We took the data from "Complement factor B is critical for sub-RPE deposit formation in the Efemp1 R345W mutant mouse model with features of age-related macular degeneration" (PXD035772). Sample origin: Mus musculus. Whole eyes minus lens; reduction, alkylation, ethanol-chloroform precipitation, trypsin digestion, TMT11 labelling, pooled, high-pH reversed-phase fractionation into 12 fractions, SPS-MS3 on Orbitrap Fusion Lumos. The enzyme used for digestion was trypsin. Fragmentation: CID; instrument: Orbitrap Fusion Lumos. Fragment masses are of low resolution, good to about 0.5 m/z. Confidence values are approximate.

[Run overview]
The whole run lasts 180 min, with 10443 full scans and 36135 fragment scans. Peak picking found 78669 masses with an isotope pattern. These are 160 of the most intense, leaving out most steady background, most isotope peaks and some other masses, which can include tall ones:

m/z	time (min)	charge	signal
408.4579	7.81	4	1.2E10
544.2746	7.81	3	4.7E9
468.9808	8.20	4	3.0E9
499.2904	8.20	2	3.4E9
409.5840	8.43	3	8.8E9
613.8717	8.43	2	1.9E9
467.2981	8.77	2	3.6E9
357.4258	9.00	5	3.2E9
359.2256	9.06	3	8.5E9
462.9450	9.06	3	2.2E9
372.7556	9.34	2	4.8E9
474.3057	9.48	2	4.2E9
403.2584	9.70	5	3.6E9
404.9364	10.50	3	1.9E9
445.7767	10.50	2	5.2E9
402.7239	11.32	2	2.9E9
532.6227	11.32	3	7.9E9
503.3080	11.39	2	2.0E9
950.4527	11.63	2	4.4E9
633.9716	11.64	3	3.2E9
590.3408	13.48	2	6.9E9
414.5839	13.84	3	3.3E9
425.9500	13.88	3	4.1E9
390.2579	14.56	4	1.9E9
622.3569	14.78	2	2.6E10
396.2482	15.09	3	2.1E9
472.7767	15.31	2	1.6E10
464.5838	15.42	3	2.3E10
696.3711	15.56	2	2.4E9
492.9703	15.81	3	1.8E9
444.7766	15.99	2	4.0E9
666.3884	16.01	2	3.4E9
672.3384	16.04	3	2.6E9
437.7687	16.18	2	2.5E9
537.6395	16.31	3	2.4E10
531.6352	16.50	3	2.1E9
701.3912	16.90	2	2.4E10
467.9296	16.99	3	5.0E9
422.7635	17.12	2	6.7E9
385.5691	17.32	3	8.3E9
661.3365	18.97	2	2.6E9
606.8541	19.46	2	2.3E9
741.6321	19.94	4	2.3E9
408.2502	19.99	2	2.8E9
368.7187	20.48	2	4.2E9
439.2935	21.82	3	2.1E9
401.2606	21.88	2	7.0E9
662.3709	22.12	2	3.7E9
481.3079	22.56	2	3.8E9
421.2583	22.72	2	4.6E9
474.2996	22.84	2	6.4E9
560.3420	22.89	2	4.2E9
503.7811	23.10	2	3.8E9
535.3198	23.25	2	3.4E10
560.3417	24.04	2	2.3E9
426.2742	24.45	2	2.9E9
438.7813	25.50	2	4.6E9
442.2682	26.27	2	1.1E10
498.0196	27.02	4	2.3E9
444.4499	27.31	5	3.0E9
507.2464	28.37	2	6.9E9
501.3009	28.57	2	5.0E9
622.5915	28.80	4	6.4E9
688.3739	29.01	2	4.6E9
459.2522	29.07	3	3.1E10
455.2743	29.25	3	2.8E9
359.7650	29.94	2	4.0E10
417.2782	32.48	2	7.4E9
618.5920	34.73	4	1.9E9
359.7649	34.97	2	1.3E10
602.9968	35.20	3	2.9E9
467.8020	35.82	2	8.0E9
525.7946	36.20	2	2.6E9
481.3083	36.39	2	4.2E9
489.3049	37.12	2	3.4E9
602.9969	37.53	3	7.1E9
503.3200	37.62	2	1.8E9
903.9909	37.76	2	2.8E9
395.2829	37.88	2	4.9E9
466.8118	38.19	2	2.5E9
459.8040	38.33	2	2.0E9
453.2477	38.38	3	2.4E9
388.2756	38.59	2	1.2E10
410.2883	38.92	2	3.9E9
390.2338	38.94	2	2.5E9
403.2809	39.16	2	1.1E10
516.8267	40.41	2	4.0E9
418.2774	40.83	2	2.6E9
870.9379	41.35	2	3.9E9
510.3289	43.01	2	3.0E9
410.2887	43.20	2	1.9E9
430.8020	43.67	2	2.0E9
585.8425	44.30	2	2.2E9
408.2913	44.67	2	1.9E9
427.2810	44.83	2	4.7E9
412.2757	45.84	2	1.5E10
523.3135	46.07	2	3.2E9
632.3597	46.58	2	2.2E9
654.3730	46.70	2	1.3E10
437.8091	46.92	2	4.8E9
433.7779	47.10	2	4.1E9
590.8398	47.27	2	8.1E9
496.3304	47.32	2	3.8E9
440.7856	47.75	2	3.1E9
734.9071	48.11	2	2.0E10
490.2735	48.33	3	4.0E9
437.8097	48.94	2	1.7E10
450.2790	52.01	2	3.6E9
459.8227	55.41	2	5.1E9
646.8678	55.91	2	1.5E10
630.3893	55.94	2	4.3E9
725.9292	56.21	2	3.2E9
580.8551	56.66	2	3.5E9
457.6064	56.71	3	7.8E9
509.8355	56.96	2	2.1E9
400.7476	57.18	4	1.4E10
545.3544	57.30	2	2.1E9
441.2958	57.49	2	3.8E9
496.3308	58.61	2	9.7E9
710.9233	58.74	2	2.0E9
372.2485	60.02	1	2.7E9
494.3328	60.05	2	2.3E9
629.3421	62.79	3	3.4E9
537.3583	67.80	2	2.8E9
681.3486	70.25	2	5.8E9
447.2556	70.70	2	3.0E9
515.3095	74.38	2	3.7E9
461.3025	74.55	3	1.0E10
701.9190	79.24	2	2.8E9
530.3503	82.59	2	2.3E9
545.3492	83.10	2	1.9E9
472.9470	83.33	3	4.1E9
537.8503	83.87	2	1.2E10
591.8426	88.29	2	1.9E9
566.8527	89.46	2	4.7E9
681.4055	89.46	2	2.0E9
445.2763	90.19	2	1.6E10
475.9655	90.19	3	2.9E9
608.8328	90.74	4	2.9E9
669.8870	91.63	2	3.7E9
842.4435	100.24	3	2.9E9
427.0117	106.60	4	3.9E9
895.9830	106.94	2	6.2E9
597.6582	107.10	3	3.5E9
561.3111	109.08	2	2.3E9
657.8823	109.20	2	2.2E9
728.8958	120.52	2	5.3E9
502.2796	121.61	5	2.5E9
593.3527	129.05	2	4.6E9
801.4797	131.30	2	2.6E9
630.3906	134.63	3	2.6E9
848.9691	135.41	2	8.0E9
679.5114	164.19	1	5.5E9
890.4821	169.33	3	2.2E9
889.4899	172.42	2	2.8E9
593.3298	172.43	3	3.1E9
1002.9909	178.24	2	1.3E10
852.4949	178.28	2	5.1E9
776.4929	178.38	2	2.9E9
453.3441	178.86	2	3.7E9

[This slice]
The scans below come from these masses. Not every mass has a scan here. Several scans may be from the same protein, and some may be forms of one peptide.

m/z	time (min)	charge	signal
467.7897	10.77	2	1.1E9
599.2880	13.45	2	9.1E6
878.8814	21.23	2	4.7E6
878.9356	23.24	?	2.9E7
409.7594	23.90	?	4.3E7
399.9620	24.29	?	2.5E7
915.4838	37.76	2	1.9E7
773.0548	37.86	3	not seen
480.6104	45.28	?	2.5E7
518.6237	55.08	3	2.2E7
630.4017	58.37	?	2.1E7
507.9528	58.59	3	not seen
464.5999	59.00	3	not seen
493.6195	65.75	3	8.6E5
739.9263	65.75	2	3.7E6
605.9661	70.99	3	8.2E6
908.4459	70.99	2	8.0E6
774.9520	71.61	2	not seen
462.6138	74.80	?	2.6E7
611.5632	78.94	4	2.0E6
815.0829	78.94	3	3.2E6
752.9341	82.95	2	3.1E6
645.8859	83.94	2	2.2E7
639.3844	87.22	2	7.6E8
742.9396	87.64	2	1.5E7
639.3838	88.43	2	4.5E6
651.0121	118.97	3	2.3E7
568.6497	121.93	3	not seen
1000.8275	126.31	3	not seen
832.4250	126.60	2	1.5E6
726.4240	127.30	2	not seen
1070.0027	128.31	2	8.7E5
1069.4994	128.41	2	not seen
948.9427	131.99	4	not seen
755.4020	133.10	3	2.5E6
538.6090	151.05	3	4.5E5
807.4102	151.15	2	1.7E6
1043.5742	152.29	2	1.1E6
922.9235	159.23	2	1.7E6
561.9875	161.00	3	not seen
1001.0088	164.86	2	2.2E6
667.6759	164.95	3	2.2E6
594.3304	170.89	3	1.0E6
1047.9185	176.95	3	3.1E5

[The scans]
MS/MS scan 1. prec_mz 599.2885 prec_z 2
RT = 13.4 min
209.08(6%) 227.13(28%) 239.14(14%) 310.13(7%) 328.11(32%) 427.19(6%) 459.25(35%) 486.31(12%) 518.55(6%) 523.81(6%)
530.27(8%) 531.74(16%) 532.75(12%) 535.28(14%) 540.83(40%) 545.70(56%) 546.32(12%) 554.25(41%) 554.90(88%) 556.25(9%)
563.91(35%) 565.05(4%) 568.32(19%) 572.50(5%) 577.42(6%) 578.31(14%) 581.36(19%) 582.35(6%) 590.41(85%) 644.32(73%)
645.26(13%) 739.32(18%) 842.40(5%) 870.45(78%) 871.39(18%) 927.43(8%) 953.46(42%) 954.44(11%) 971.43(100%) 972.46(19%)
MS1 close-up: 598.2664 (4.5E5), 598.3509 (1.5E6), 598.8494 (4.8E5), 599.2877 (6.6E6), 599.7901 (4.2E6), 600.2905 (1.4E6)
Identified fragments: 209.08 (y2-H2O); 227.13 (y2); 310.13 (y3-H2O); 328.11 (y3); 459.25 (b2); 530.27 (b3); 554.25 (y5); 554.90 (b8++); 590.41 (parent-H2O++); 644.32 (b4); 645.26 (b4 isotope); 739.32 (y7); 842.40 (a6); 870.45 (b6); 871.39 (b6 isotope); 953.46 (b7-H2O); 971.43 (b7); 972.46 (b7 isotope)
Ranked matches: {"(+229.16)-NDANPETHA": "99%"}
Source protein: Aconitate hydratase, mitochondrial (Aco2, Q99KI0)

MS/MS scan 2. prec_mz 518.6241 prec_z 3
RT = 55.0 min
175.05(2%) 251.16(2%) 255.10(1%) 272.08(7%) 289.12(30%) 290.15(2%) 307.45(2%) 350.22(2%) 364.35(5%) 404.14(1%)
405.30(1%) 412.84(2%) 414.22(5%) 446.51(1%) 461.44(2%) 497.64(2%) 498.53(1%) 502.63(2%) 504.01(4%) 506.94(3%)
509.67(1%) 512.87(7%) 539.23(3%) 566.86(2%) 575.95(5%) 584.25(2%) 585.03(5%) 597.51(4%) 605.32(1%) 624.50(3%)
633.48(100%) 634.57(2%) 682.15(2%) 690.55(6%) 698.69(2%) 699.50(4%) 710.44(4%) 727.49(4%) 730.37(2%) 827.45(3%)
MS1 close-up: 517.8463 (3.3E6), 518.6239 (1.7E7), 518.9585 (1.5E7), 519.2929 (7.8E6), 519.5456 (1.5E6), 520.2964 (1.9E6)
Identified fragments: 272.08 (y2-NH3); 289.12 (y2); 364.35 (b4++); 412.84 (b5++); 414.22 (y7++); 575.95 (b8++); 624.50 (b9-H2O++); 633.48 (b9++); 690.55 (b10++); 699.50 (a4); 710.44 (b4-NH3); 727.49 (b4); 730.37 (y6); 827.45 (y7)
Ranked matches: {"(+229.16)-DRLLPPTQN(+0.98)NR": "90%", "(+229.16)-DRLLPPTQNN(+0.98)R": "10%"}
Source protein: Collagen alpha-1(VI) chain (Col6a1, Q04857)

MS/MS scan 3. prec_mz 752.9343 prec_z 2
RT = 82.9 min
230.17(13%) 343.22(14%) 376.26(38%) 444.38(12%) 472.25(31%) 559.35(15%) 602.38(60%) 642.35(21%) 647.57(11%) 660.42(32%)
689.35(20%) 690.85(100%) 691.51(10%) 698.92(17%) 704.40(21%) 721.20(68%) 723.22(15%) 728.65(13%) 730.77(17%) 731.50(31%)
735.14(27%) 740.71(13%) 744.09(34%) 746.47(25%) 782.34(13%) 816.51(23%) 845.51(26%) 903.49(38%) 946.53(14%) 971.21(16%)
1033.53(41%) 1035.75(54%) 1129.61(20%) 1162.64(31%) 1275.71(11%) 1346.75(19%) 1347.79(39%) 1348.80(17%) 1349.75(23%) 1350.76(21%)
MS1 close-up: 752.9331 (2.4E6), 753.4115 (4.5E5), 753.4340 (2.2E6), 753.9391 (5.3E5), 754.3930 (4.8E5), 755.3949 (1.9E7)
Identified fragments: 343.22 (b1); 376.26 (y1); 444.38 (a2); 472.25 (b2); 559.35 (b3); 602.38 (y3); 642.35 (b4-H2O); 660.42 (b4); 689.35 (y4); 744.09 (parent-H2O++); 746.47 (y5); 816.51 (b6); 845.51 (y6); 903.49 (b7); 946.53 (y7); 1033.53 (y8); 1129.61 (b9); 1162.64 (y9)
Ranked matches: {"(+229.16)-LESTVGSPEK(+229.16)": "99%"}
Source protein: Histone acetyltransferase KAT8 (Kat8, Q9D1P2)

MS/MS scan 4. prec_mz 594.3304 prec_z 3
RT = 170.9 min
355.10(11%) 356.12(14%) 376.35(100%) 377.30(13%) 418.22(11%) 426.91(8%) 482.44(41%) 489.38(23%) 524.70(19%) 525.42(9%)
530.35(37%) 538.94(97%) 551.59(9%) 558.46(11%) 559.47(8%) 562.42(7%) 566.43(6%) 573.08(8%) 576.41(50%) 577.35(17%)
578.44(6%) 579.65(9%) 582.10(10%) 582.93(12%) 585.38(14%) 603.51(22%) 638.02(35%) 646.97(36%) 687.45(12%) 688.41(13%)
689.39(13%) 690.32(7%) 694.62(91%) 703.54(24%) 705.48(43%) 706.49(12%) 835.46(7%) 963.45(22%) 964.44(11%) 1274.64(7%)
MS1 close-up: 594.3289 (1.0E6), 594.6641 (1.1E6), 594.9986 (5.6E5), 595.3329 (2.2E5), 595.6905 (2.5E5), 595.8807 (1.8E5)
Identified fragments: 376.35 (y1); 377.30 (y1 isotope); 418.22 (b5++ or a2); 482.44 (b6++); 489.38 (y2); 538.94 (b7++); 558.46 (y3-H2O); 576.41 (y3); 577.35 (y3 isotope); 603.51 (b8++); 638.02 (b9-H2O++); 646.97 (b9++); 687.45 (y4-H2O); 688.41 (b4); 694.62 (b10-H2O++); 703.54 (b10++); 705.48 (y4); 706.49 (y4 isotope); 835.46 (b5); 963.45 (b6); 964.44 (b6 isotope); 1274.64 (b9-H2O)
Ranked matches: {"(+229.16)-TDLEM(+15.99)QIESLK(+229.16)": "99%"}
Source protein: Keratin, type I cytoskeletal 19 (Krt19, P19001) (or a close relative)

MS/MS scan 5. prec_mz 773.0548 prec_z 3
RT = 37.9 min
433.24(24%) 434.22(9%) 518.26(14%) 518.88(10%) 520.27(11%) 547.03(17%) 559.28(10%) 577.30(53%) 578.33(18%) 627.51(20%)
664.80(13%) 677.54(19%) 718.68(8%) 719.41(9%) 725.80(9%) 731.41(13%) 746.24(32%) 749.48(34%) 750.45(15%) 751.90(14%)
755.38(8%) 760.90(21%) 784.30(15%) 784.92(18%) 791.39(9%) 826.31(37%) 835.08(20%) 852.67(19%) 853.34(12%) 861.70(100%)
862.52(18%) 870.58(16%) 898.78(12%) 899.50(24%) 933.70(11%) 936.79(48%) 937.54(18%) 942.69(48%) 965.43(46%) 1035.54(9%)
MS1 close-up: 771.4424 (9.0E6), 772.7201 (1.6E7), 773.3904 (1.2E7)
Identified fragments: 433.24 (y2); 434.22 (y2 isotope); 520.27 (y3); 559.28 (y4-H2O or b3-NH3); 577.30 (y4); 578.33 (y4 isotope); 627.51 (b10++); 725.80 (b12-H2O++); 731.41 (y6-H2O); 749.48 (y6); 750.45 (y6 isotope); 784.30 (b13++); 791.39 (b5); 835.08 (b14++); 870.58 (b15++); 898.78 (b16++); 942.69 (b17++); 965.43 (b7)
Ranked matches: {"(+229.16)-SVC(+57.02)SQSSSNSSQVTAGSGK(+229.16) isolated at M+1": "90%"}
Source protein: CDKN2A-interacting protein (Cdkn2aip, Q8BI72)

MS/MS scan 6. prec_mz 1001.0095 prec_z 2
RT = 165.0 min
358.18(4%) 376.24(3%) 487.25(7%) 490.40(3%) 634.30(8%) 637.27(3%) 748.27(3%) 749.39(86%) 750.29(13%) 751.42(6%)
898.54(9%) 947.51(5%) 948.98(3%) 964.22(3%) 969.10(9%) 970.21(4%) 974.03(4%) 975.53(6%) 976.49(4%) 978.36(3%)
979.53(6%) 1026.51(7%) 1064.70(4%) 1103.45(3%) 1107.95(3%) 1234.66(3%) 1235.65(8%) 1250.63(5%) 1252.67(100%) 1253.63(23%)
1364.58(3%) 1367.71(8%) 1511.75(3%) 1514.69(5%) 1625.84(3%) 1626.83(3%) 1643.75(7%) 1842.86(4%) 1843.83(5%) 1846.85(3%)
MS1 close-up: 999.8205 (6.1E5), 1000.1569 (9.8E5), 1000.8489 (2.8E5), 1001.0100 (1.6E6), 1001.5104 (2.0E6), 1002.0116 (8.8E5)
Identified fragments: 358.18 (b1); 376.24 (y1); 487.25 (b2); 490.40 (y2); 634.30 (b3); 637.27 (y3); 749.39 (b4); 750.29 (b4 isotope); 751.42 (y4); 898.54 (y5); 947.51 (a6); 975.53 (b6); 976.49 (b6 isotope); 1026.51 (y6); 1103.45 (b7); 1234.66 (y8-H2O); 1235.65 (y8-NH3); 1250.63 (b8); 1252.67 (y8); 1253.63 (y8 isotope); 1364.58 (b9); 1367.71 (y9); 1511.75 (b10); 1514.69 (y10); 1643.75 (y11)
Ranked matches: {"(+229.16)-QEFDPEQFNFNK(+229.16)": "99%"}
Source protein: GDP-D-glucose phosphorylase 1 (Gdpgp1, Q3TLS3)

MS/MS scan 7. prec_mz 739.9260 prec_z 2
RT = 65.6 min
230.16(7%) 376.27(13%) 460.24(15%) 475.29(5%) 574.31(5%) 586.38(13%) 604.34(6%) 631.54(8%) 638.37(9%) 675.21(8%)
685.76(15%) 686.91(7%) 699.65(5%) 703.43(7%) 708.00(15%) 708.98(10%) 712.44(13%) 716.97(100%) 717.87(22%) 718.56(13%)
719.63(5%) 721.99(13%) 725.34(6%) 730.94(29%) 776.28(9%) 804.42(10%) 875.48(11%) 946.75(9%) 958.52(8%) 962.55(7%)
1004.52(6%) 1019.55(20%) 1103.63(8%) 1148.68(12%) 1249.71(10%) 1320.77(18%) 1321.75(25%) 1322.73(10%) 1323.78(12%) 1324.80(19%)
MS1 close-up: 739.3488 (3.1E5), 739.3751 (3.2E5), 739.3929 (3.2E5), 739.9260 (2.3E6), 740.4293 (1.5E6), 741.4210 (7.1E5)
Identified fragments: 376.27 (y1); 460.24 (b2); 475.29 (y2); 675.21 (b4); 703.43 (y4); 730.94 (parent-H2O++); 776.28 (b5); 804.42 (y5); 1004.52 (b7); 1019.55 (y7); 1103.63 (b8); 1148.68 (y8)
Ranked matches: {"(+229.16)-TEQSTDIVK(+229.16)": "99%"}
Source protein: Xin actin-binding repeat-containing protein 2 (Xirp2, Q4U4S6)

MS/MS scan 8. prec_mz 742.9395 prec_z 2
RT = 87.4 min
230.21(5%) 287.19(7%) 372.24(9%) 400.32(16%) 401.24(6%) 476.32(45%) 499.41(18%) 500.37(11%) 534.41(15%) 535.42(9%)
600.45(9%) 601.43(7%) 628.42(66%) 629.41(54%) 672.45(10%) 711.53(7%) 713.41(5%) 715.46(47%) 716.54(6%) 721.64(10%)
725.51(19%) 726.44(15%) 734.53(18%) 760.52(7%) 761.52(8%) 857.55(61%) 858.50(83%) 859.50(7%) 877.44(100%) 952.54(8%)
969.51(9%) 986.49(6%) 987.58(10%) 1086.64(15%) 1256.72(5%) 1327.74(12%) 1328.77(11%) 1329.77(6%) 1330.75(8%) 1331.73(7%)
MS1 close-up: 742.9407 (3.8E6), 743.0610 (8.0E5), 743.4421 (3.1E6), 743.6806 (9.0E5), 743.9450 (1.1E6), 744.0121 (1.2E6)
Identified fragments: 287.19 (b1); 372.24 (a2); 400.32 (b2); 499.41 (b3); 534.41 (y3); 600.45 (a4); 628.42 (b4); 725.51 (b5); 760.52 (y5); 857.55 (y6); 969.51 (y7-NH3); 986.49 (y7)
Ranked matches: {"(+229.16)-GIVEPPEGTK(+229.16)": "99%"}
Source protein: Cytidine monophosphate-N-acetylneuraminic acid hydroxylase (Cmah, Q61419)

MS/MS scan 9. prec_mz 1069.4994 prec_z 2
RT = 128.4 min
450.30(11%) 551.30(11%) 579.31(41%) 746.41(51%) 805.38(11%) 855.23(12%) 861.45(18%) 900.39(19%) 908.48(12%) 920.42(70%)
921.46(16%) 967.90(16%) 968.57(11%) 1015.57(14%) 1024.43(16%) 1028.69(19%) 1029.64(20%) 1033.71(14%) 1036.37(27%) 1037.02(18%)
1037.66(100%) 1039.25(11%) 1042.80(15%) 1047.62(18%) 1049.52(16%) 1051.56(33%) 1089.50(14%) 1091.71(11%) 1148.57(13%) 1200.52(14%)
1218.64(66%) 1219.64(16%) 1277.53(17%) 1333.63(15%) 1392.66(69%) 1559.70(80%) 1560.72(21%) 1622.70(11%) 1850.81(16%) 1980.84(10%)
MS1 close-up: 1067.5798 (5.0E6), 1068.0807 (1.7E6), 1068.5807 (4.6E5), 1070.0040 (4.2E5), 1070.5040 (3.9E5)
Identified fragments: 450.30 (b2); 551.30 (a3); 579.31 (b3); 746.41 (y6); 805.38 (b5); 861.45 (y7); 920.42 (b6); 921.46 (b6 isotope); 1049.52 (b7); 1089.50 (y9); 1148.57 (b8); 1200.52 (y10-H2O); 1218.64 (y10); 1219.64 (y10 isotope); 1277.53 (b9); 1333.63 (y11); 1392.66 (b10); 1559.70 (y13); 1560.72 (y13 isotope); 1622.70 (b12); 1850.81 (b14)
Ranked matches: {"(+229.16)-GYEPEDEVEDTEVELR": "99%"}
Source protein: Mitogen-activated protein kinase kinase kinase 4 (Map3k4, O08648)

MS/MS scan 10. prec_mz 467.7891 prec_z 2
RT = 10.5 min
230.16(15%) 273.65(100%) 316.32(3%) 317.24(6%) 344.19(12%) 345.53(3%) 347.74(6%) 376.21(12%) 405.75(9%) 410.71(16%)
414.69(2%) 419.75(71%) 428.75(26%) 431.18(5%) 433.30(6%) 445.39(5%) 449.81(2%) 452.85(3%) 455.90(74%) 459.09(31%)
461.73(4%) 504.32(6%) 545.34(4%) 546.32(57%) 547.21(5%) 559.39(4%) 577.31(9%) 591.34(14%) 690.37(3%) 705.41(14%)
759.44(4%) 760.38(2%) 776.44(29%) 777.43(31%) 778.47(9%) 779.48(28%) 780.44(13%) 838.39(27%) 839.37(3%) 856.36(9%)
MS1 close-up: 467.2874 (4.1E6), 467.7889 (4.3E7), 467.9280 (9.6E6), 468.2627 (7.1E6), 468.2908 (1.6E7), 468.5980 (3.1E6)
Identified fragments: -
Ranked matches: unknown

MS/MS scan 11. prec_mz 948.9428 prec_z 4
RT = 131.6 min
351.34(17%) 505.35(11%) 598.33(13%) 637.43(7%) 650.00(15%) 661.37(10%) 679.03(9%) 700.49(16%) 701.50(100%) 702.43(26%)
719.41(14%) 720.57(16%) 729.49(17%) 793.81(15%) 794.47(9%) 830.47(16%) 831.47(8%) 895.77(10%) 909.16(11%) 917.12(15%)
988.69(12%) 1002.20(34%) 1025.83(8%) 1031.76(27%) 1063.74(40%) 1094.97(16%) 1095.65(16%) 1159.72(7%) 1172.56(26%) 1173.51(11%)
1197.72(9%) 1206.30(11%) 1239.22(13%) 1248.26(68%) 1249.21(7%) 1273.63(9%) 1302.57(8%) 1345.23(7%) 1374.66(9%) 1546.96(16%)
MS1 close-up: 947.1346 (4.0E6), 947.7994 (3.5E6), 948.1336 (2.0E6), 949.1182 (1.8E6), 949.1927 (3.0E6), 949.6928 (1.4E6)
Identified fragments: 351.34 (y4++); 505.35 (y2); 637.43 (b11++); 650.00 (y9++); 661.37 (b5); 700.49 (y10++); 701.50 (y4); 702.43 (y4 isotope); 830.47 (y5); 895.77 (b16++); 909.16 (y13++); 1002.20 (y15++); 1094.97 (y17++); 1159.72 (y18++); 1172.56 (b10); 1173.51 (b10 isotope); 1197.72 (b21++); 1239.22 (b22-H2O++); 1248.26 (b22++); 1273.63 (b11); 1374.66 (b12); 1546.96 (b27++)
Ranked matches: {"(+229.16)-GSAESPDEGITTTEGEGEC(+57.02)EQTPEELEPVEK(+229.16)": "90%"}
Source protein: Microtubule-associated protein 1B (Map1b, P14873)

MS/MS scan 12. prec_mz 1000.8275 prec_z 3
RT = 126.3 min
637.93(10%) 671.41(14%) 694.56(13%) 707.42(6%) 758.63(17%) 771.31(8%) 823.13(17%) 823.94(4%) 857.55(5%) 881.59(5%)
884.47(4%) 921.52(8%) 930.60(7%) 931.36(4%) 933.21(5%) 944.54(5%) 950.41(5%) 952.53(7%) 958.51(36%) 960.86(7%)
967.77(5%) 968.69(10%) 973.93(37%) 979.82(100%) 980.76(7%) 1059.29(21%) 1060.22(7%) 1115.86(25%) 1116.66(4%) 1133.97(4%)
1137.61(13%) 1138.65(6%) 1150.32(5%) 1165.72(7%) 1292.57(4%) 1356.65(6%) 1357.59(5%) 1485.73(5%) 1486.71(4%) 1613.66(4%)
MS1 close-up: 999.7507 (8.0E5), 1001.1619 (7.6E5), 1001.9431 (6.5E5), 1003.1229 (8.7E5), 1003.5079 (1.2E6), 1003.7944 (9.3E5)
Identified fragments: 637.93 (b9++); 671.41 (b4); 694.56 (b10++); 758.63 (b11++); 771.31 (y6); 823.13 (b12++); 857.55 (b13-H2O++); 881.59 (b6); 884.47 (y7); 921.52 (b14-H2O++); 930.60 (b14++); 1059.29 (b16++); 1115.86 (b17++); 1137.61 (b8); 1138.65 (b8 isotope); 1165.72 (y19++); 1356.65 (y11); 1357.59 (y11 isotope); 1485.73 (y12); 1486.71 (y12 isotope); 1613.66 (y13)
Ranked matches: {"(+229.16)-AQLEPLQQHLQESQQEISSM(+15.99)QM(+15.99)R": "99%"}
Source protein: Epidermal growth factor receptor substrate 15 (Eps15, P42567)

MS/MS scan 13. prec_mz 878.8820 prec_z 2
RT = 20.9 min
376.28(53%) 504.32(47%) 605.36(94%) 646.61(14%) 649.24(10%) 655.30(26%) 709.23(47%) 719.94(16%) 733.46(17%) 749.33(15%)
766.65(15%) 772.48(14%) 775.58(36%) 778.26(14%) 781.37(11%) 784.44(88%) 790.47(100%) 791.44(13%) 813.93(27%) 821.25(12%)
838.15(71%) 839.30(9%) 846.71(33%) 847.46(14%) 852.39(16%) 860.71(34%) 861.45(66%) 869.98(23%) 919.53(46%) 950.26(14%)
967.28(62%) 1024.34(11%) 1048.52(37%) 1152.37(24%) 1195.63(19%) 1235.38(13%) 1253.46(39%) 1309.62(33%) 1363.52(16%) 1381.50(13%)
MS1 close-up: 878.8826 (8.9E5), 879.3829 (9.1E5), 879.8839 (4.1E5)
Identified fragments: 376.28 (y1); 504.32 (y2); 605.36 (y3); 655.30 (y9++); 709.23 (b5); 719.94 (y10++); 733.46 (y4); 772.48 (y5-H2O); 784.44 (y11++); 790.47 (y5); 791.44 (y5 isotope); 821.25 (b6-NH3); 838.15 (b6); 839.30 (b6 isotope); 869.98 (parent-H2O++); 919.53 (y6); 950.26 (b7-NH3); 967.28 (b7); 1024.34 (b8); 1048.52 (y7); 1152.37 (b9); 1195.63 (y8); 1235.38 (b10-H2O); 1253.46 (b10); 1309.62 (y9); 1363.52 (b11-H2O); 1381.50 (b11)
Ranked matches: {"(+42.01)-M(+15.99)EENM(+15.99)EEGQTQK(+229.16)": "99%"}
Source protein: Neuronal membrane glycoprotein M6-a (Gpm6a, P35802)

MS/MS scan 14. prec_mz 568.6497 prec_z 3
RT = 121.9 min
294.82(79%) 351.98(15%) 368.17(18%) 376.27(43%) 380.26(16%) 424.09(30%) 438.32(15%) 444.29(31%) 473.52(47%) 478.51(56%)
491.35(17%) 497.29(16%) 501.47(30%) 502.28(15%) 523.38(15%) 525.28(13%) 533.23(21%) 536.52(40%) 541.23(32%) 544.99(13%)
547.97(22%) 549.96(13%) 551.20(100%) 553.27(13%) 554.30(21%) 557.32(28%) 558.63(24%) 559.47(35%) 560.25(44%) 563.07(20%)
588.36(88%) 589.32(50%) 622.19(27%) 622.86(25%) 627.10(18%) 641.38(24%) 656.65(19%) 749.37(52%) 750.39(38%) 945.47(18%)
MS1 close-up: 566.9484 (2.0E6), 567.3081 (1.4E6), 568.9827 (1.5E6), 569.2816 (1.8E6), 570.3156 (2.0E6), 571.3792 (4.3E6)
Identified fragments: -
Ranked matches: none found

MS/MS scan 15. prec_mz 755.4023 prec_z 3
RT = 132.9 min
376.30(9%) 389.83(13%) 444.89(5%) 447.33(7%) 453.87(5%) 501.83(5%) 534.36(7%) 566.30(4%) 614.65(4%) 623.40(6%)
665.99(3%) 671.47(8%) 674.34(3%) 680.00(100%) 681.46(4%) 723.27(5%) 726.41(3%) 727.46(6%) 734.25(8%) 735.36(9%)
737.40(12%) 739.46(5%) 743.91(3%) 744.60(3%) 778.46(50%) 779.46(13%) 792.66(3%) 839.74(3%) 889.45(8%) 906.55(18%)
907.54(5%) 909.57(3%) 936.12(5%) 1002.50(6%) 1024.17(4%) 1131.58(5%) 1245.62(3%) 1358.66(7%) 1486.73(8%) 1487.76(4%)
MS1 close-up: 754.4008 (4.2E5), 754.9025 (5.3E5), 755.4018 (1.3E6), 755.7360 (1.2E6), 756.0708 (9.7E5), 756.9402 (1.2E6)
Identified fragments: 376.30 (y1); 389.83 (y5++); 447.33 (y2); 453.87 (y6++); 501.83 (b8++); 534.36 (y3); 566.30 (b9++); 674.34 (b5); 680.00 (b11++); 681.46 (y4); 735.36 (b12-H2O++ or b12-NH3++); 778.46 (y5); 779.46 (y5 isotope); 839.74 (y13++); 889.45 (b7); 906.55 (y6); 907.54 (y6 isotope); 909.57 (b15++); 936.12 (b16-H2O++); 1002.50 (b8); 1131.58 (b9); 1245.62 (b10); 1358.66 (b11); 1486.73 (b12); 1487.76 (b12 isotope)
Ranked matches: {"(+229.16)-GQDGSSQIENIQPFSAK(+229.16)": "99%"}
Source protein: Signal transducer and transcription activator 6 (Stat6, P52633)

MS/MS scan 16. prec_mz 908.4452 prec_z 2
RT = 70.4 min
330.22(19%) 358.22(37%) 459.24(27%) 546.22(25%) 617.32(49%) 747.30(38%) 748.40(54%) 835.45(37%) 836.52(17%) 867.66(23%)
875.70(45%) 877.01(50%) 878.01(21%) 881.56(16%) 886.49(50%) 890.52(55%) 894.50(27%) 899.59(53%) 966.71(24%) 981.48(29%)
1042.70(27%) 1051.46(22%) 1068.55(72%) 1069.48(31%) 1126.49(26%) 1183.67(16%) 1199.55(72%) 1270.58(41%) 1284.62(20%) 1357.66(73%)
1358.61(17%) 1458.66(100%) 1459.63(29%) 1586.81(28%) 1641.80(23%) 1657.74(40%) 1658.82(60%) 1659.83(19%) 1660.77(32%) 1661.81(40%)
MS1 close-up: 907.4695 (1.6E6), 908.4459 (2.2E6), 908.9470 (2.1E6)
Identified fragments: 330.22 (a1); 358.22 (b1); 459.24 (b2); 546.22 (b3); 617.32 (b4); 747.30 (y9); 748.40 (b5); 835.45 (b6); 836.52 (b6 isotope); 894.50 (y10 or a7); 899.59 (parent-H2O++); 981.48 (y11); 1051.46 (b8-H2O or y12-NH3); 1068.55 (y12); 1126.49 (b9); 1183.67 (b10); 1199.55 (y13); 1270.58 (y14); 1284.62 (b11); 1357.66 (y15); 1358.61 (y15 isotope); 1458.66 (y16); 1459.63 (y16 isotope); 1641.80 (b16)
Ranked matches: {"(+229.16)-QTSAMSSFGGTGGGSVR": "99%"}
Source protein: Keratin, type I cytoskeletal 19 (Krt19, P19001) (or a close relative)

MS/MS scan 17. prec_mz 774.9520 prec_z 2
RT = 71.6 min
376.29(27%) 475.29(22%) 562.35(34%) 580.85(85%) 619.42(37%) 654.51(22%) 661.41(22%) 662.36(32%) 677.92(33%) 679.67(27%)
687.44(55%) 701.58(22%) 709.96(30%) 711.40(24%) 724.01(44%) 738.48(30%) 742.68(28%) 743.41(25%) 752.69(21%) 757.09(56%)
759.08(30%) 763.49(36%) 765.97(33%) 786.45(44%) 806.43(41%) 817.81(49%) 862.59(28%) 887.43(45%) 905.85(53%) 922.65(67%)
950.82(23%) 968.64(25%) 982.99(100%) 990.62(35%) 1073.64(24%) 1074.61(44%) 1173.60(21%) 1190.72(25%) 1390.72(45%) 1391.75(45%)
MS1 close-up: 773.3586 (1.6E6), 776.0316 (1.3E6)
Identified fragments: 376.29 (y1); 662.36 (y4); 687.44 (b4); 763.49 (y5); 765.97 (parent-H2O++); 786.45 (b5); 862.59 (y6); 887.43 (b6); 990.62 (y7); 1173.60 (b9); 1190.72 (y9)
Ranked matches: {"(+229.16)-ESIQVTSAQK(+229.16)": "99%"}
Source protein: Delta(3,5)-Delta(2,4)-dienoyl-CoA isomerase, mitochondrial (Ech1, O35459)

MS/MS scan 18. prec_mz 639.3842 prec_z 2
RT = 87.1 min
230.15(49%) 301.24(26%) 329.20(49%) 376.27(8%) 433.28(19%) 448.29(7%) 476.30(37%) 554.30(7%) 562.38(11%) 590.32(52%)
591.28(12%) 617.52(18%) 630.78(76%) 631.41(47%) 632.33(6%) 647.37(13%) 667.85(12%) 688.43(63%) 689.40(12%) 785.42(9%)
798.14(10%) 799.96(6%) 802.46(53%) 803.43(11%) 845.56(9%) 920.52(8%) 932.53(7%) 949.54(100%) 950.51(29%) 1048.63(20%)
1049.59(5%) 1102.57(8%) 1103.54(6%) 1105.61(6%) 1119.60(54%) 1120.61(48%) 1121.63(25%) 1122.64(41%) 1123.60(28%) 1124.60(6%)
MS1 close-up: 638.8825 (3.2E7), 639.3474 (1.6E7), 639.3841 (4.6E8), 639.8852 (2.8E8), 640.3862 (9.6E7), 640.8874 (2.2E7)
Identified fragments: 301.24 (a1); 329.20 (b1); 376.27 (y1); 433.28 (y2); 448.29 (a2); 476.30 (b2); 562.38 (a3); 590.32 (b3); 591.28 (b3 isotope); 630.78 (parent-H2O++); 631.41 (y4); 632.33 (y4 isotope); 647.37 (b4); 688.43 (y5); 689.40 (y5 isotope); 785.42 (y6-NH3); 802.46 (y6); 803.43 (y6 isotope); 845.56 (b6); 932.53 (y7-NH3); 949.54 (y7); 950.51 (y7 isotope)
Ranked matches: {"(+229.16)-VFNGPTGK(+229.16)": "99%"}
Source protein: Stefin-1 (Stfa1, P35175)

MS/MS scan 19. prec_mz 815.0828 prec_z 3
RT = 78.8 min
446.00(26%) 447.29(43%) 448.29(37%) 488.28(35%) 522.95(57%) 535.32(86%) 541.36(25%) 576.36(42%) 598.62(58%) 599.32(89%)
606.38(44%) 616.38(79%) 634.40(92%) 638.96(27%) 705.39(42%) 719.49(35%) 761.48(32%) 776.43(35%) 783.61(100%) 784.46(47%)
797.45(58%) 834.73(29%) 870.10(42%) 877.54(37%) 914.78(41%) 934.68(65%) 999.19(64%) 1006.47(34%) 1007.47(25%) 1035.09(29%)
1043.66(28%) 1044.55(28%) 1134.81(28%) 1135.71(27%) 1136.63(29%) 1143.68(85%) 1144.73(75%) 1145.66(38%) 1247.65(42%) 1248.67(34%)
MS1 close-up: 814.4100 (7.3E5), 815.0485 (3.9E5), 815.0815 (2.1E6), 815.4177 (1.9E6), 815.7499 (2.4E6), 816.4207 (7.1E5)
Identified fragments: 447.29 (y2); 488.28 (b2); 541.36 (b7++); 576.36 (y3); 616.38 (b3); 634.40 (b9++); 705.39 (y4); 719.49 (b11++); 776.43 (y5); 834.73 (b13++); 870.10 (b14++); 877.54 (y6); 914.78 (y15++); 934.68 (b15++); 999.19 (b16++); 1006.47 (y7); 1007.47 (y7 isotope); 1247.65 (y10); 1248.67 (y10 isotope)
Ranked matches: {"(+229.16)-EEQPPRDDAAVETAEEAK(+229.16)": "99%"}
Source protein: Biogenesis of lysosome-related organelles complex 1 subunit 2 (Bloc1s2, Q9CWG9)

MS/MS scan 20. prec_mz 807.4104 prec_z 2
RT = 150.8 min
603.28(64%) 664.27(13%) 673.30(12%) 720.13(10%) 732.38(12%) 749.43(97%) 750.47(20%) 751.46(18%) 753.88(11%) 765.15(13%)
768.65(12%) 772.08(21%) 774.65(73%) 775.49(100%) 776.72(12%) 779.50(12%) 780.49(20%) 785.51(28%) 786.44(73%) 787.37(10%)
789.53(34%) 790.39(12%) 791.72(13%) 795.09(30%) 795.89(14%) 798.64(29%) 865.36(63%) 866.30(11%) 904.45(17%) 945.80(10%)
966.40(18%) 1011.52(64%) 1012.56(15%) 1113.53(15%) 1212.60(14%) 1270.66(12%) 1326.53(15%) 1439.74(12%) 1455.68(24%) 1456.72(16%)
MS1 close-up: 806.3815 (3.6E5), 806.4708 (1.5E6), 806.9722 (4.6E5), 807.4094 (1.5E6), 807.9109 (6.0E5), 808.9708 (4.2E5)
Identified fragments: 603.28 (b4); 732.38 (b5-H2O or y6-NH3); 749.43 (y6); 798.64 (parent-H2O++); 865.36 (b6); 866.30 (b6 isotope); 966.40 (b7); 1011.52 (y8); 1012.56 (y8 isotope); 1113.53 (b8); 1212.60 (b9); 1270.66 (y11); 1326.53 (b10); 1439.74 (b11)
Ranked matches: {"(+229.16)-NSGDFDTFVNLR": "99%"}
Source protein: Mucin-2 (Muc5ac, E9QAQ8)

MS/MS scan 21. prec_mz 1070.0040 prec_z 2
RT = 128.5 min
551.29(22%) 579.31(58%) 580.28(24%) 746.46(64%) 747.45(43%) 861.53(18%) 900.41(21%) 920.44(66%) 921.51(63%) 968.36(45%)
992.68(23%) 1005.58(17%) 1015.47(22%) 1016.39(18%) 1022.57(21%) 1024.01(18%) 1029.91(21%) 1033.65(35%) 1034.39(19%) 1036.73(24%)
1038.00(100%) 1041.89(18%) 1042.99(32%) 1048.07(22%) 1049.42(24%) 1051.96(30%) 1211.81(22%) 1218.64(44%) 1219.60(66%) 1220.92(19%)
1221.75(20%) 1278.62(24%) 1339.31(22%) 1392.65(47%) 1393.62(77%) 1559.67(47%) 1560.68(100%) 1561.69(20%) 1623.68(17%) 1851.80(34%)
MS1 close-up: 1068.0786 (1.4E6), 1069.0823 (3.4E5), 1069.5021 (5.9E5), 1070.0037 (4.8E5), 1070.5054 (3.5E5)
Identified fragments: 551.29 (a3); 579.31 (b3); 580.28 (b3 isotope); 746.46 (y6); 861.53 (y7); 920.44 (b6); 1049.42 (b7); 1218.64 (y10); 1392.65 (b10); 1559.67 (y13); 1851.80 (y15)
Ranked matches: {"(+229.16)-GYEPEDEVEDTEVELR isolated at M+1": "90%"}
Source protein: Mitogen-activated protein kinase kinase kinase 4 (Map3k4, O08648)

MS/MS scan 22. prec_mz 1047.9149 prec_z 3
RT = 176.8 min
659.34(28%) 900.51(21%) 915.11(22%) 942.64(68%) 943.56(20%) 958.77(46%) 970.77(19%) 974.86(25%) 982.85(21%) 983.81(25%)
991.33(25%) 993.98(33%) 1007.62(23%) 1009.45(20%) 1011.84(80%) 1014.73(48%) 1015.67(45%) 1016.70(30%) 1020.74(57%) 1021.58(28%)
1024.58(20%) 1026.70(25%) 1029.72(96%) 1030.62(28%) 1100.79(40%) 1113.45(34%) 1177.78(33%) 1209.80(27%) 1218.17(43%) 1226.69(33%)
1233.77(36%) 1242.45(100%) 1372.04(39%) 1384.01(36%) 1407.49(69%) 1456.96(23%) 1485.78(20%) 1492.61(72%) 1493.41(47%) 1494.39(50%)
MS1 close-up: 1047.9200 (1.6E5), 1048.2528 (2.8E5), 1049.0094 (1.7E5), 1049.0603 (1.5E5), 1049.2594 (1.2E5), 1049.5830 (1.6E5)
Identified fragments: 659.34 (b5); 900.51 (b7); 915.11 (y15++ or y24+++); 942.64 (y7); 943.56 (y7 isotope); 958.77 (y16++); 993.98 (b17++); 1100.79 (b19++); 1177.78 (b21++); 1226.69 (b10); 1242.45 (y21++); 1372.04 (y24++); 1384.01 (b25++); 1407.49 (y25++)
Ranked matches: {"(+229.16)-VAGSDQLNVISC(+57.02)QGLSQGRPGISLVK(+229.16)": "90%"}
Source protein: Collagen alpha-1(VI) chain (Col6a1, Q04857)

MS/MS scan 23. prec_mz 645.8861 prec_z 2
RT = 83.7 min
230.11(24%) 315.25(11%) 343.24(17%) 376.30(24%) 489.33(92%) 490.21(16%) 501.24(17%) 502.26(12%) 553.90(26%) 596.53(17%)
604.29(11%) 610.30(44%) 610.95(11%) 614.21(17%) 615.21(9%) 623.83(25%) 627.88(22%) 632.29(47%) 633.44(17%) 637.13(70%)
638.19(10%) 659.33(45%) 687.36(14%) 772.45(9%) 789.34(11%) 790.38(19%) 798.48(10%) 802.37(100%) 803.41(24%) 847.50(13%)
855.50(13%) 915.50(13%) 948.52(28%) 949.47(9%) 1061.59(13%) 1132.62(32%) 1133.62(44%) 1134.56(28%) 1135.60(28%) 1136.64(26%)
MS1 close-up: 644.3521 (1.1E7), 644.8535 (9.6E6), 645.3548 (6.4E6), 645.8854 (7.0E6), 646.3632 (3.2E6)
Identified fragments: 315.25 (a1); 343.24 (b1); 376.30 (y1); 489.33 (y2); 490.21 (y2 isotope); 604.29 (y3); 637.13 (parent-H2O++); 687.36 (b4); 802.37 (b5); 803.41 (b5 isotope); 847.50 (y5); 915.50 (b6); 948.52 (y6); 949.47 (y6 isotope)
Ranked matches: {"(+229.16)-LTQDDIK(+229.16)": "55%", "(+229.16)-LTNEDIK(+229.16)": "15%", "(+229.16)-LNTEDIK(+229.16)": "5%"}
Source protein: tRNA (adenine(58)-N(1))-methyltransferase non-catalytic subunit TRM6 (Trmt6, Q8CE96), if the peptide is right

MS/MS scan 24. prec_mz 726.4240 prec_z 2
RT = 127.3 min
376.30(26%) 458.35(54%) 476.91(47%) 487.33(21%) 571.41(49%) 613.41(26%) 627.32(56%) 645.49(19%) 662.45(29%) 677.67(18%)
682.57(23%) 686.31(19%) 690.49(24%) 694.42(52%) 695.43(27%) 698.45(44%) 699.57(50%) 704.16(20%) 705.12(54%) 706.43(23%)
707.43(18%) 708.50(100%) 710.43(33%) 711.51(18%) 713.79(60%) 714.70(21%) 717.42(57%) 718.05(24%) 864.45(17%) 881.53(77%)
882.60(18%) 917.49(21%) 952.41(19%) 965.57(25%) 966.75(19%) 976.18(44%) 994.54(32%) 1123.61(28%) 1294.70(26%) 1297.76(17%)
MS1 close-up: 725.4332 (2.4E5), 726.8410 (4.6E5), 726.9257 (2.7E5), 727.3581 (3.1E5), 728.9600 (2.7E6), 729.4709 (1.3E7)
Identified fragments: 458.35 (b2); 487.33 (y4); 571.41 (b3); 717.42 (parent-H2O++); 864.45 (y8-NH3); 881.53 (y8); 882.60 (y8 isotope); 965.57 (b7); 966.75 (b7 isotope); 994.54 (y9); 1123.61 (y10)
Ranked matches: {"(+229.16)-VELPPAELAQR": "70%"}
Source protein: SURP and G-patch domain-containing protein 1 (Sugp1, Q8CH02), if the peptide is right

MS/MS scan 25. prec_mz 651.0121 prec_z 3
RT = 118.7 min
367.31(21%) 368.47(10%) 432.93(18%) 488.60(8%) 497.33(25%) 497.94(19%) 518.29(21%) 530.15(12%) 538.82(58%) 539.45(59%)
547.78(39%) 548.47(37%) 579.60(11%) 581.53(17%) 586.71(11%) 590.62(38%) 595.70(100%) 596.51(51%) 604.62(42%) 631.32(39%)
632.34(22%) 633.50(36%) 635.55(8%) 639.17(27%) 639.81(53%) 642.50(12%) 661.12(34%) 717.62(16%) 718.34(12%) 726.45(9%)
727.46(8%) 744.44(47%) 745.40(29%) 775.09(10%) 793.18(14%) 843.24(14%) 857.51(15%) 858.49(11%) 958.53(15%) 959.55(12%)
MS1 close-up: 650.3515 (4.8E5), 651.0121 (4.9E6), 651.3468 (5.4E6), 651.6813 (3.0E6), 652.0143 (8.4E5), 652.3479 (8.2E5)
Identified fragments: 367.31 (b1); 432.93 (b6++); 497.33 (b7++); 518.29 (y4); 538.82 (b8-H2O++); 547.78 (b8++); 604.62 (b9++); 631.32 (y5); 635.55 (b4); 661.12 (b10++); 717.62 (b11++); 718.34 (b5-H2O); 726.45 (y6-H2O); 744.44 (y6); 745.40 (y6 isotope); 793.18 (y14++); 843.24 (b13++); 857.51 (y7); 958.53 (y8); 959.55 (y8 isotope)
Ranked matches: {"(+229.16)-HPNGTQETILLNHTF": "99%"}
Source protein: Aconitate hydratase, mitochondrial (Aco2, Q99KI0)

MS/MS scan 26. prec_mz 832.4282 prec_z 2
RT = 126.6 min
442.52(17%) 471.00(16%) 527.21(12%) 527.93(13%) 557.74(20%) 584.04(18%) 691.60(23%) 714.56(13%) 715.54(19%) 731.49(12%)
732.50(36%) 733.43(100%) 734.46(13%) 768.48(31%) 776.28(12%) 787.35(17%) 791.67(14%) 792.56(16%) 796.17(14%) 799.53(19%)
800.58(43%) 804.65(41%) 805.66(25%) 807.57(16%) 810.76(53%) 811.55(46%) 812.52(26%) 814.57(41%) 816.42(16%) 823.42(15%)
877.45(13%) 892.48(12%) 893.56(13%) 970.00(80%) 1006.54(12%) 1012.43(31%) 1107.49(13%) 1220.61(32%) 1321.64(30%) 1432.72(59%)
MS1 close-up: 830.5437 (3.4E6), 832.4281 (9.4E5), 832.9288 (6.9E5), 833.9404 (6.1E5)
Identified fragments: 691.60 (b4); 787.35 (y7); 823.42 (parent-H2O++); 877.45 (b6); 1006.54 (b7); 1107.49 (b8); 1220.61 (y11); 1321.64 (y12); 1432.72 (b11)
Ranked matches: {"(+229.16)-ITGW(+3.99)GEETLPDGR": "85%"}
Source protein: Tubulointerstitial nephritis antigen-like (Tinagl1, Q99JR5)

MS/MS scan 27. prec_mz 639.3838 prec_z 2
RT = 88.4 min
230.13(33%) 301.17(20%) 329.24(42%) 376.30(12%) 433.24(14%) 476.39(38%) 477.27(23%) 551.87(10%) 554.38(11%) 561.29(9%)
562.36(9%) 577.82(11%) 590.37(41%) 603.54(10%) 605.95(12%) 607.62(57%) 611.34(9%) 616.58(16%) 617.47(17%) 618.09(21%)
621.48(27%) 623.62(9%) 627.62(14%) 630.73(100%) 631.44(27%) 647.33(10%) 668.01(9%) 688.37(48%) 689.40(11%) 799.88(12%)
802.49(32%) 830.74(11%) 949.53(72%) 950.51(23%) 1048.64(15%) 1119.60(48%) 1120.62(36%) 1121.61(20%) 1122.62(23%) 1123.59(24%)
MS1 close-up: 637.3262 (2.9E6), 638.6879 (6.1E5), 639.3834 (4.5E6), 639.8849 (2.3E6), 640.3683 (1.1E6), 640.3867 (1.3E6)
The same precursor as scan 18. The peaks in common include that scan's b3, b4, y1, y2, y4, y5, y6 and y7.
Identified fragments: 301.17 (a1); 329.24 (b1); 376.30 (y1); 433.24 (y2); 476.39 (b2); 562.36 (a3); 590.37 (b3); 630.73 (parent-H2O++); 631.44 (y4); 647.33 (b4); 688.37 (y5); 689.40 (y5 isotope); 802.49 (y6); 949.53 (y7); 950.51 (y7 isotope)
Ranked matches: {"(+229.16)-VFNGPTGK(+229.16)": "99%"}
Source protein: Stefin-1 (Stfa1, P35175)

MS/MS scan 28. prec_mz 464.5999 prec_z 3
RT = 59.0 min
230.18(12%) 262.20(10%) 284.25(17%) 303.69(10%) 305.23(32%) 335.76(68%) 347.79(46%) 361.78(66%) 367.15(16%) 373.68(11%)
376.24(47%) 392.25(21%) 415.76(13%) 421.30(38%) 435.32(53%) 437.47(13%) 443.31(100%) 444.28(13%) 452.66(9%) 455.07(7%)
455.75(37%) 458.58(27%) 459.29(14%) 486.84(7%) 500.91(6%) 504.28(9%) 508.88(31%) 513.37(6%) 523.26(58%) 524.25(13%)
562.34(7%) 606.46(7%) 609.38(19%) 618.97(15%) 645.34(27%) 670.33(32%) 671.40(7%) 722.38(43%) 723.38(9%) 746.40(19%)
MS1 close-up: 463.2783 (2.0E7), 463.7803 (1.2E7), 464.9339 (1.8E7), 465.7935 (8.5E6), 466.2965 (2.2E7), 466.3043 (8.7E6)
Identified fragments: 262.20 (y2++); 305.23 (b4++); 335.76 (y3++); 361.78 (b5++); 367.15 (b1); 376.24 (y1); 392.25 (y4++); 435.32 (b6++); 458.58 (parent-H2O+++); 508.88 (b7++); 513.37 (y7++); 523.26 (y2); 609.38 (b4); 670.33 (y3); 671.40 (y3 isotope); 722.38 (b5); 723.38 (b5 isotope)
Ranked matches: {"(+229.16)-HQGGLFM(+15.99)K(+229.16)": "99%"}
Source protein: Cytidine monophosphate-N-acetylneuraminic acid hydroxylase (Cmah, Q61419)

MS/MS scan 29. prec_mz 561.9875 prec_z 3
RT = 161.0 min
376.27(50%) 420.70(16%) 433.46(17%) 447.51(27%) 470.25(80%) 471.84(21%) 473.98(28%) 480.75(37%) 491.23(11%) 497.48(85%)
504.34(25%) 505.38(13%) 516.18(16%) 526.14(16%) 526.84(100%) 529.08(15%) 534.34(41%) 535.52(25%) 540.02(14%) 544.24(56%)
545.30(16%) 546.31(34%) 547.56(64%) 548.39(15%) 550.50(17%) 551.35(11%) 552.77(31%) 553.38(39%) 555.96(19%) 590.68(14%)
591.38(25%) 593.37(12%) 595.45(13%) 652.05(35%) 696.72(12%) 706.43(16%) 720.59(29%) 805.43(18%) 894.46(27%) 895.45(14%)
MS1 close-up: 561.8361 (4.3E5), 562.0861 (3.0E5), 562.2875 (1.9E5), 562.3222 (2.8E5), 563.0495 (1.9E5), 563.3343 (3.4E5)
Identified fragments: 376.27 (y1); 473.98 (b6++); 504.34 (y2); 547.56 (b7++); 590.68 (b8++); 591.38 (y3)
Ranked matches: {"(+229.16)-EAFLQQFSQK(+229.16)": "95%"}
Source protein: Xin actin-binding repeat-containing protein 2 (Xirp2, Q4U4S6)

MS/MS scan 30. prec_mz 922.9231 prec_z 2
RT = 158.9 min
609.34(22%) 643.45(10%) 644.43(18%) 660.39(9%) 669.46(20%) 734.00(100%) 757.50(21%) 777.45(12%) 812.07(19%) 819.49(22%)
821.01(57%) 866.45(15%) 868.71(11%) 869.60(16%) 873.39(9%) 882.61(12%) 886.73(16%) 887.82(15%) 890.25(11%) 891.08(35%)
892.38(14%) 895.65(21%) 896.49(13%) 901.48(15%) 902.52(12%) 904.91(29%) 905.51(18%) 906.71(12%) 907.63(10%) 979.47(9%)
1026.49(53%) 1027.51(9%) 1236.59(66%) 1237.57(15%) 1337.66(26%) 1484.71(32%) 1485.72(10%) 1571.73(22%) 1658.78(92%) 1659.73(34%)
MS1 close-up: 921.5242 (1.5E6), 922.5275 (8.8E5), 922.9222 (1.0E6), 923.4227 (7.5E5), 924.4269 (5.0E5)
Identified fragments: 609.34 (y6); 819.49 (y8); 866.45 (b5); 979.47 (y9); 1026.49 (b6); 1027.51 (b6 isotope); 1236.59 (b8); 1237.57 (b8 isotope); 1337.66 (b9); 1484.71 (b10); 1485.72 (b10 isotope); 1571.73 (b11); 1658.78 (b12); 1659.73 (b12 isotope)
Ranked matches: {"(+229.16)-C(+57.02)PDYTC(+57.02)PITFSSPA": "99%"}
Source protein: Collagen alpha-1(VI) chain (Col6a1, Q04857)

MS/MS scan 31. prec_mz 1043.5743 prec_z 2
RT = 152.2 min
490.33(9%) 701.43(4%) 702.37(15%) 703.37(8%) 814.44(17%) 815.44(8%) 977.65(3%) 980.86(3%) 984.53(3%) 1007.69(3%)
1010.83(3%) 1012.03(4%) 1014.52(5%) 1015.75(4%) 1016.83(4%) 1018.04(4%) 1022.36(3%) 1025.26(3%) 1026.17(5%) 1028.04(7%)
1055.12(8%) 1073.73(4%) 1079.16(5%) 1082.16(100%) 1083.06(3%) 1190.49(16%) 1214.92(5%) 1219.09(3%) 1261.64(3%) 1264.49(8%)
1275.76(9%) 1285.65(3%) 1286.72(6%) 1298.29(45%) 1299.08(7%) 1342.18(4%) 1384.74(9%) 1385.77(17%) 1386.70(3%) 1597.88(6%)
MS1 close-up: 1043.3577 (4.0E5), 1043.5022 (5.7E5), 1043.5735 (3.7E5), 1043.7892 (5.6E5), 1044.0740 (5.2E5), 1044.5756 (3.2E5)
Identified fragments: 490.33 (y2); 702.37 (y4); 703.37 (y4 isotope); 1014.52 (b8); 1384.74 (b12)
Ranked matches: {"(+229.16)-LIASVADDEAAVPN(+0.98)NK(+229.16)": "55%"}
Source protein: L-lactate dehydrogenase B chain (Ldhb, P16125), if the peptide is right

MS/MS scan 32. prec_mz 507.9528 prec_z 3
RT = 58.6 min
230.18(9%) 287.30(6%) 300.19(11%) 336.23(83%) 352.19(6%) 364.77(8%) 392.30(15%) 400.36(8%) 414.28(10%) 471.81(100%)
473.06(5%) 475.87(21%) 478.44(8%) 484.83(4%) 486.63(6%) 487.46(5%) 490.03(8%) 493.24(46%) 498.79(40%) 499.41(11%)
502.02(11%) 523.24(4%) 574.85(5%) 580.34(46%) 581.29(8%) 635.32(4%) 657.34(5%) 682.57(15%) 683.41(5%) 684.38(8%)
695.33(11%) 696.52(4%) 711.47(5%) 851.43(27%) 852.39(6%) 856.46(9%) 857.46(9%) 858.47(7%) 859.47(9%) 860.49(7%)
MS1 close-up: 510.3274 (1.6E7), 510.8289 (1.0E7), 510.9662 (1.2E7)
Identified fragments: 336.23 (b4++); 364.77 (b5++); 414.28 (b6++); 471.81 (b7++); 502.02 (parent-H2O+++); 523.24 (y2); 580.34 (y3); 581.29 (y3 isotope); 695.33 (y4); 696.52 (y4 isotope); 851.43 (y6); 852.39 (y6 isotope)
Ranked matches: {"(+229.16)-RGIDGVDGM(+15.99)K(+229.16)": "99%"}
Source protein: Collagen alpha-1(VI) chain (Col6a1, Q04857)

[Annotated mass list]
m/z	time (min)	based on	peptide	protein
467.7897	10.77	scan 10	not assigned	-
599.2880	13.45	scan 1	(+229.16)-NDANPETHA	Aco2
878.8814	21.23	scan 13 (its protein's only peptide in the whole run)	(+42.01)-M(+15.99)EENM(+15.99)EEGQTQK(+229.16)	Gpm6a (rests on one peptide)
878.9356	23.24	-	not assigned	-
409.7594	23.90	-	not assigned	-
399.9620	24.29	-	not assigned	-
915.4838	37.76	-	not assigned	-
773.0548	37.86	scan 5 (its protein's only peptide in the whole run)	(+229.16)-SVC(+57.02)SQSSSNSSQVTAGSGK(+229.16) isolated at M+1	Cdkn2aip (rests on one peptide)
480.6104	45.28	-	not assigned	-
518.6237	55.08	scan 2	(+229.16)-DRLLPPTQN(+0.98)NR (site uncertain)	Col6a1
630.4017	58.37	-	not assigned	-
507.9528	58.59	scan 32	(+229.16)-RGIDGVDGM(+15.99)K(+229.16)	Col6a1
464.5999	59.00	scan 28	(+229.16)-HQGGLFM(+15.99)K(+229.16)	Cmah
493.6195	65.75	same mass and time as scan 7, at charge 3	(+229.16)-TEQSTDIVK(+229.16)	Xirp2
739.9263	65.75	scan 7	(+229.16)-TEQSTDIVK(+229.16)	Xirp2
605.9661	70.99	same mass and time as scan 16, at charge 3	(+229.16)-QTSAMSSFGGTGGGSVR	Krt19 (or a close relative)
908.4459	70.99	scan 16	(+229.16)-QTSAMSSFGGTGGGSVR	Krt19 (or a close relative)
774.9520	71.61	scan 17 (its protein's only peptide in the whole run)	(+229.16)-ESIQVTSAQK(+229.16)	Ech1 (rests on one peptide)
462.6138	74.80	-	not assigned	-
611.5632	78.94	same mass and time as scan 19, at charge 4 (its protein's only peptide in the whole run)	(+229.16)-EEQPPRDDAAVETAEEAK(+229.16)	Bloc1s2 (rests on one peptide)
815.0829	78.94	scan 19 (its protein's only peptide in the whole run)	(+229.16)-EEQPPRDDAAVETAEEAK(+229.16)	Bloc1s2 (rests on one peptide)
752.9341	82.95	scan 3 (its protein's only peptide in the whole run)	(+229.16)-LESTVGSPEK(+229.16)	Kat8 (rests on one peptide)
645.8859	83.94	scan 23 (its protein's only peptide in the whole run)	(+229.16)-LTQDDIK(+229.16) (uncertain)	Trmt6, if the peptide is right (rests on one peptide)
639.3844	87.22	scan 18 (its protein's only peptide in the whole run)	(+229.16)-VFNGPTGK(+229.16)	Stfa1 (rests on one peptide)
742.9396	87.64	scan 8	(+229.16)-GIVEPPEGTK(+229.16)	Cmah
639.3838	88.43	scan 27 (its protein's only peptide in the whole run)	(+229.16)-VFNGPTGK(+229.16)	Stfa1 (rests on one peptide)
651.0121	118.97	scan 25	(+229.16)-HPNGTQETILLNHTF	Aco2
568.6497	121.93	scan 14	not assigned	-
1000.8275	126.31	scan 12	(+229.16)-AQLEPLQQHLQESQQEISSM(+15.99)QM(+15.99)R	Eps15
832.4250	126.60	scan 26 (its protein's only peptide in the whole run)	(+229.16)-ITGW(+3.99)GEETLPDGR	Tinagl1 (rests on one peptide)
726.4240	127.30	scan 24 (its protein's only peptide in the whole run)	(+229.16)-VELPPAELAQR (uncertain)	Sugp1, if the peptide is right (rests on one peptide)
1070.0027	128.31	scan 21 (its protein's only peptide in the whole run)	(+229.16)-GYEPEDEVEDTEVELR isolated at M+1	Map3k4 (rests on one peptide)
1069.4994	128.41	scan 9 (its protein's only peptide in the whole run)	(+229.16)-GYEPEDEVEDTEVELR	Map3k4 (rests on one peptide)
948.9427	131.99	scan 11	(+229.16)-GSAESPDEGITTTEGEGEC(+57.02)EQTPEELEPVEK(+229.16)	Map1b
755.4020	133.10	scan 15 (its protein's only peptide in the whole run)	(+229.16)-GQDGSSQIENIQPFSAK(+229.16)	Stat6 (rests on one peptide)
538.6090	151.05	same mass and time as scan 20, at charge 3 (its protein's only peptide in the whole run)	(+229.16)-NSGDFDTFVNLR	Muc5ac (rests on one peptide)
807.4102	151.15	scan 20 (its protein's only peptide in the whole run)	(+229.16)-NSGDFDTFVNLR	Muc5ac (rests on one peptide)
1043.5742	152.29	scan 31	(+229.16)-LIASVADDEAAVPN(+0.98)NK(+229.16) (uncertain)	Ldhb, if the peptide is right
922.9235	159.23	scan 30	(+229.16)-C(+57.02)PDYTC(+57.02)PITFSSPA	Col6a1
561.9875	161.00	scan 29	(+229.16)-EAFLQQFSQK(+229.16)	Xirp2
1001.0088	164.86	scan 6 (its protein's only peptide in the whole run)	(+229.16)-QEFDPEQFNFNK(+229.16)	Gdpgp1 (rests on one peptide)
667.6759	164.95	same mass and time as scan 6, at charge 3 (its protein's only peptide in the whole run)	(+229.16)-QEFDPEQFNFNK(+229.16)	Gdpgp1 (rests on one peptide)
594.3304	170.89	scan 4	(+229.16)-TDLEM(+15.99)QIESLK(+229.16)	Krt19 (or a close relative)
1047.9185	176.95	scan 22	(+229.16)-VAGSDQLNVISC(+57.02)QGLSQGRPGISLVK(+229.16)	Col6a1

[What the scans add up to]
- Scans 1 and 25: 2 peptides of Aconitate hydratase, mitochondrial (Aco2, Q99KI0). These scans cover residues 480-488 and 744-758 of its 780 residues.
- Scans 2, 22, 30 and 32: 4 peptides of Collagen alpha-1(VI) chain (Col6a1, Q04857). These scans cover residues 324-333, 711-721, 762-787 and 812-825 of its 1025 residues.
- Scans 4 and 16: 2 peptides of Keratin, type I cytoskeletal 19 (Krt19, P19001). These scans cover residues 8-24 and 201-211 of its 403 residues.
- Scans 7 and 29: 2 peptides of Xin actin-binding repeat-containing protein 2 (Xirp2, Q4U4S6). These scans cover residues 852-860 and 2132-2141 of its 3784 residues.
- Scans 8 and 28: 2 peptides of Cytidine monophosphate-N-acetylneuraminic acid hydroxylase (Cmah, Q61419). These scans cover residues 56-63 and 419-428 of its 577 residues.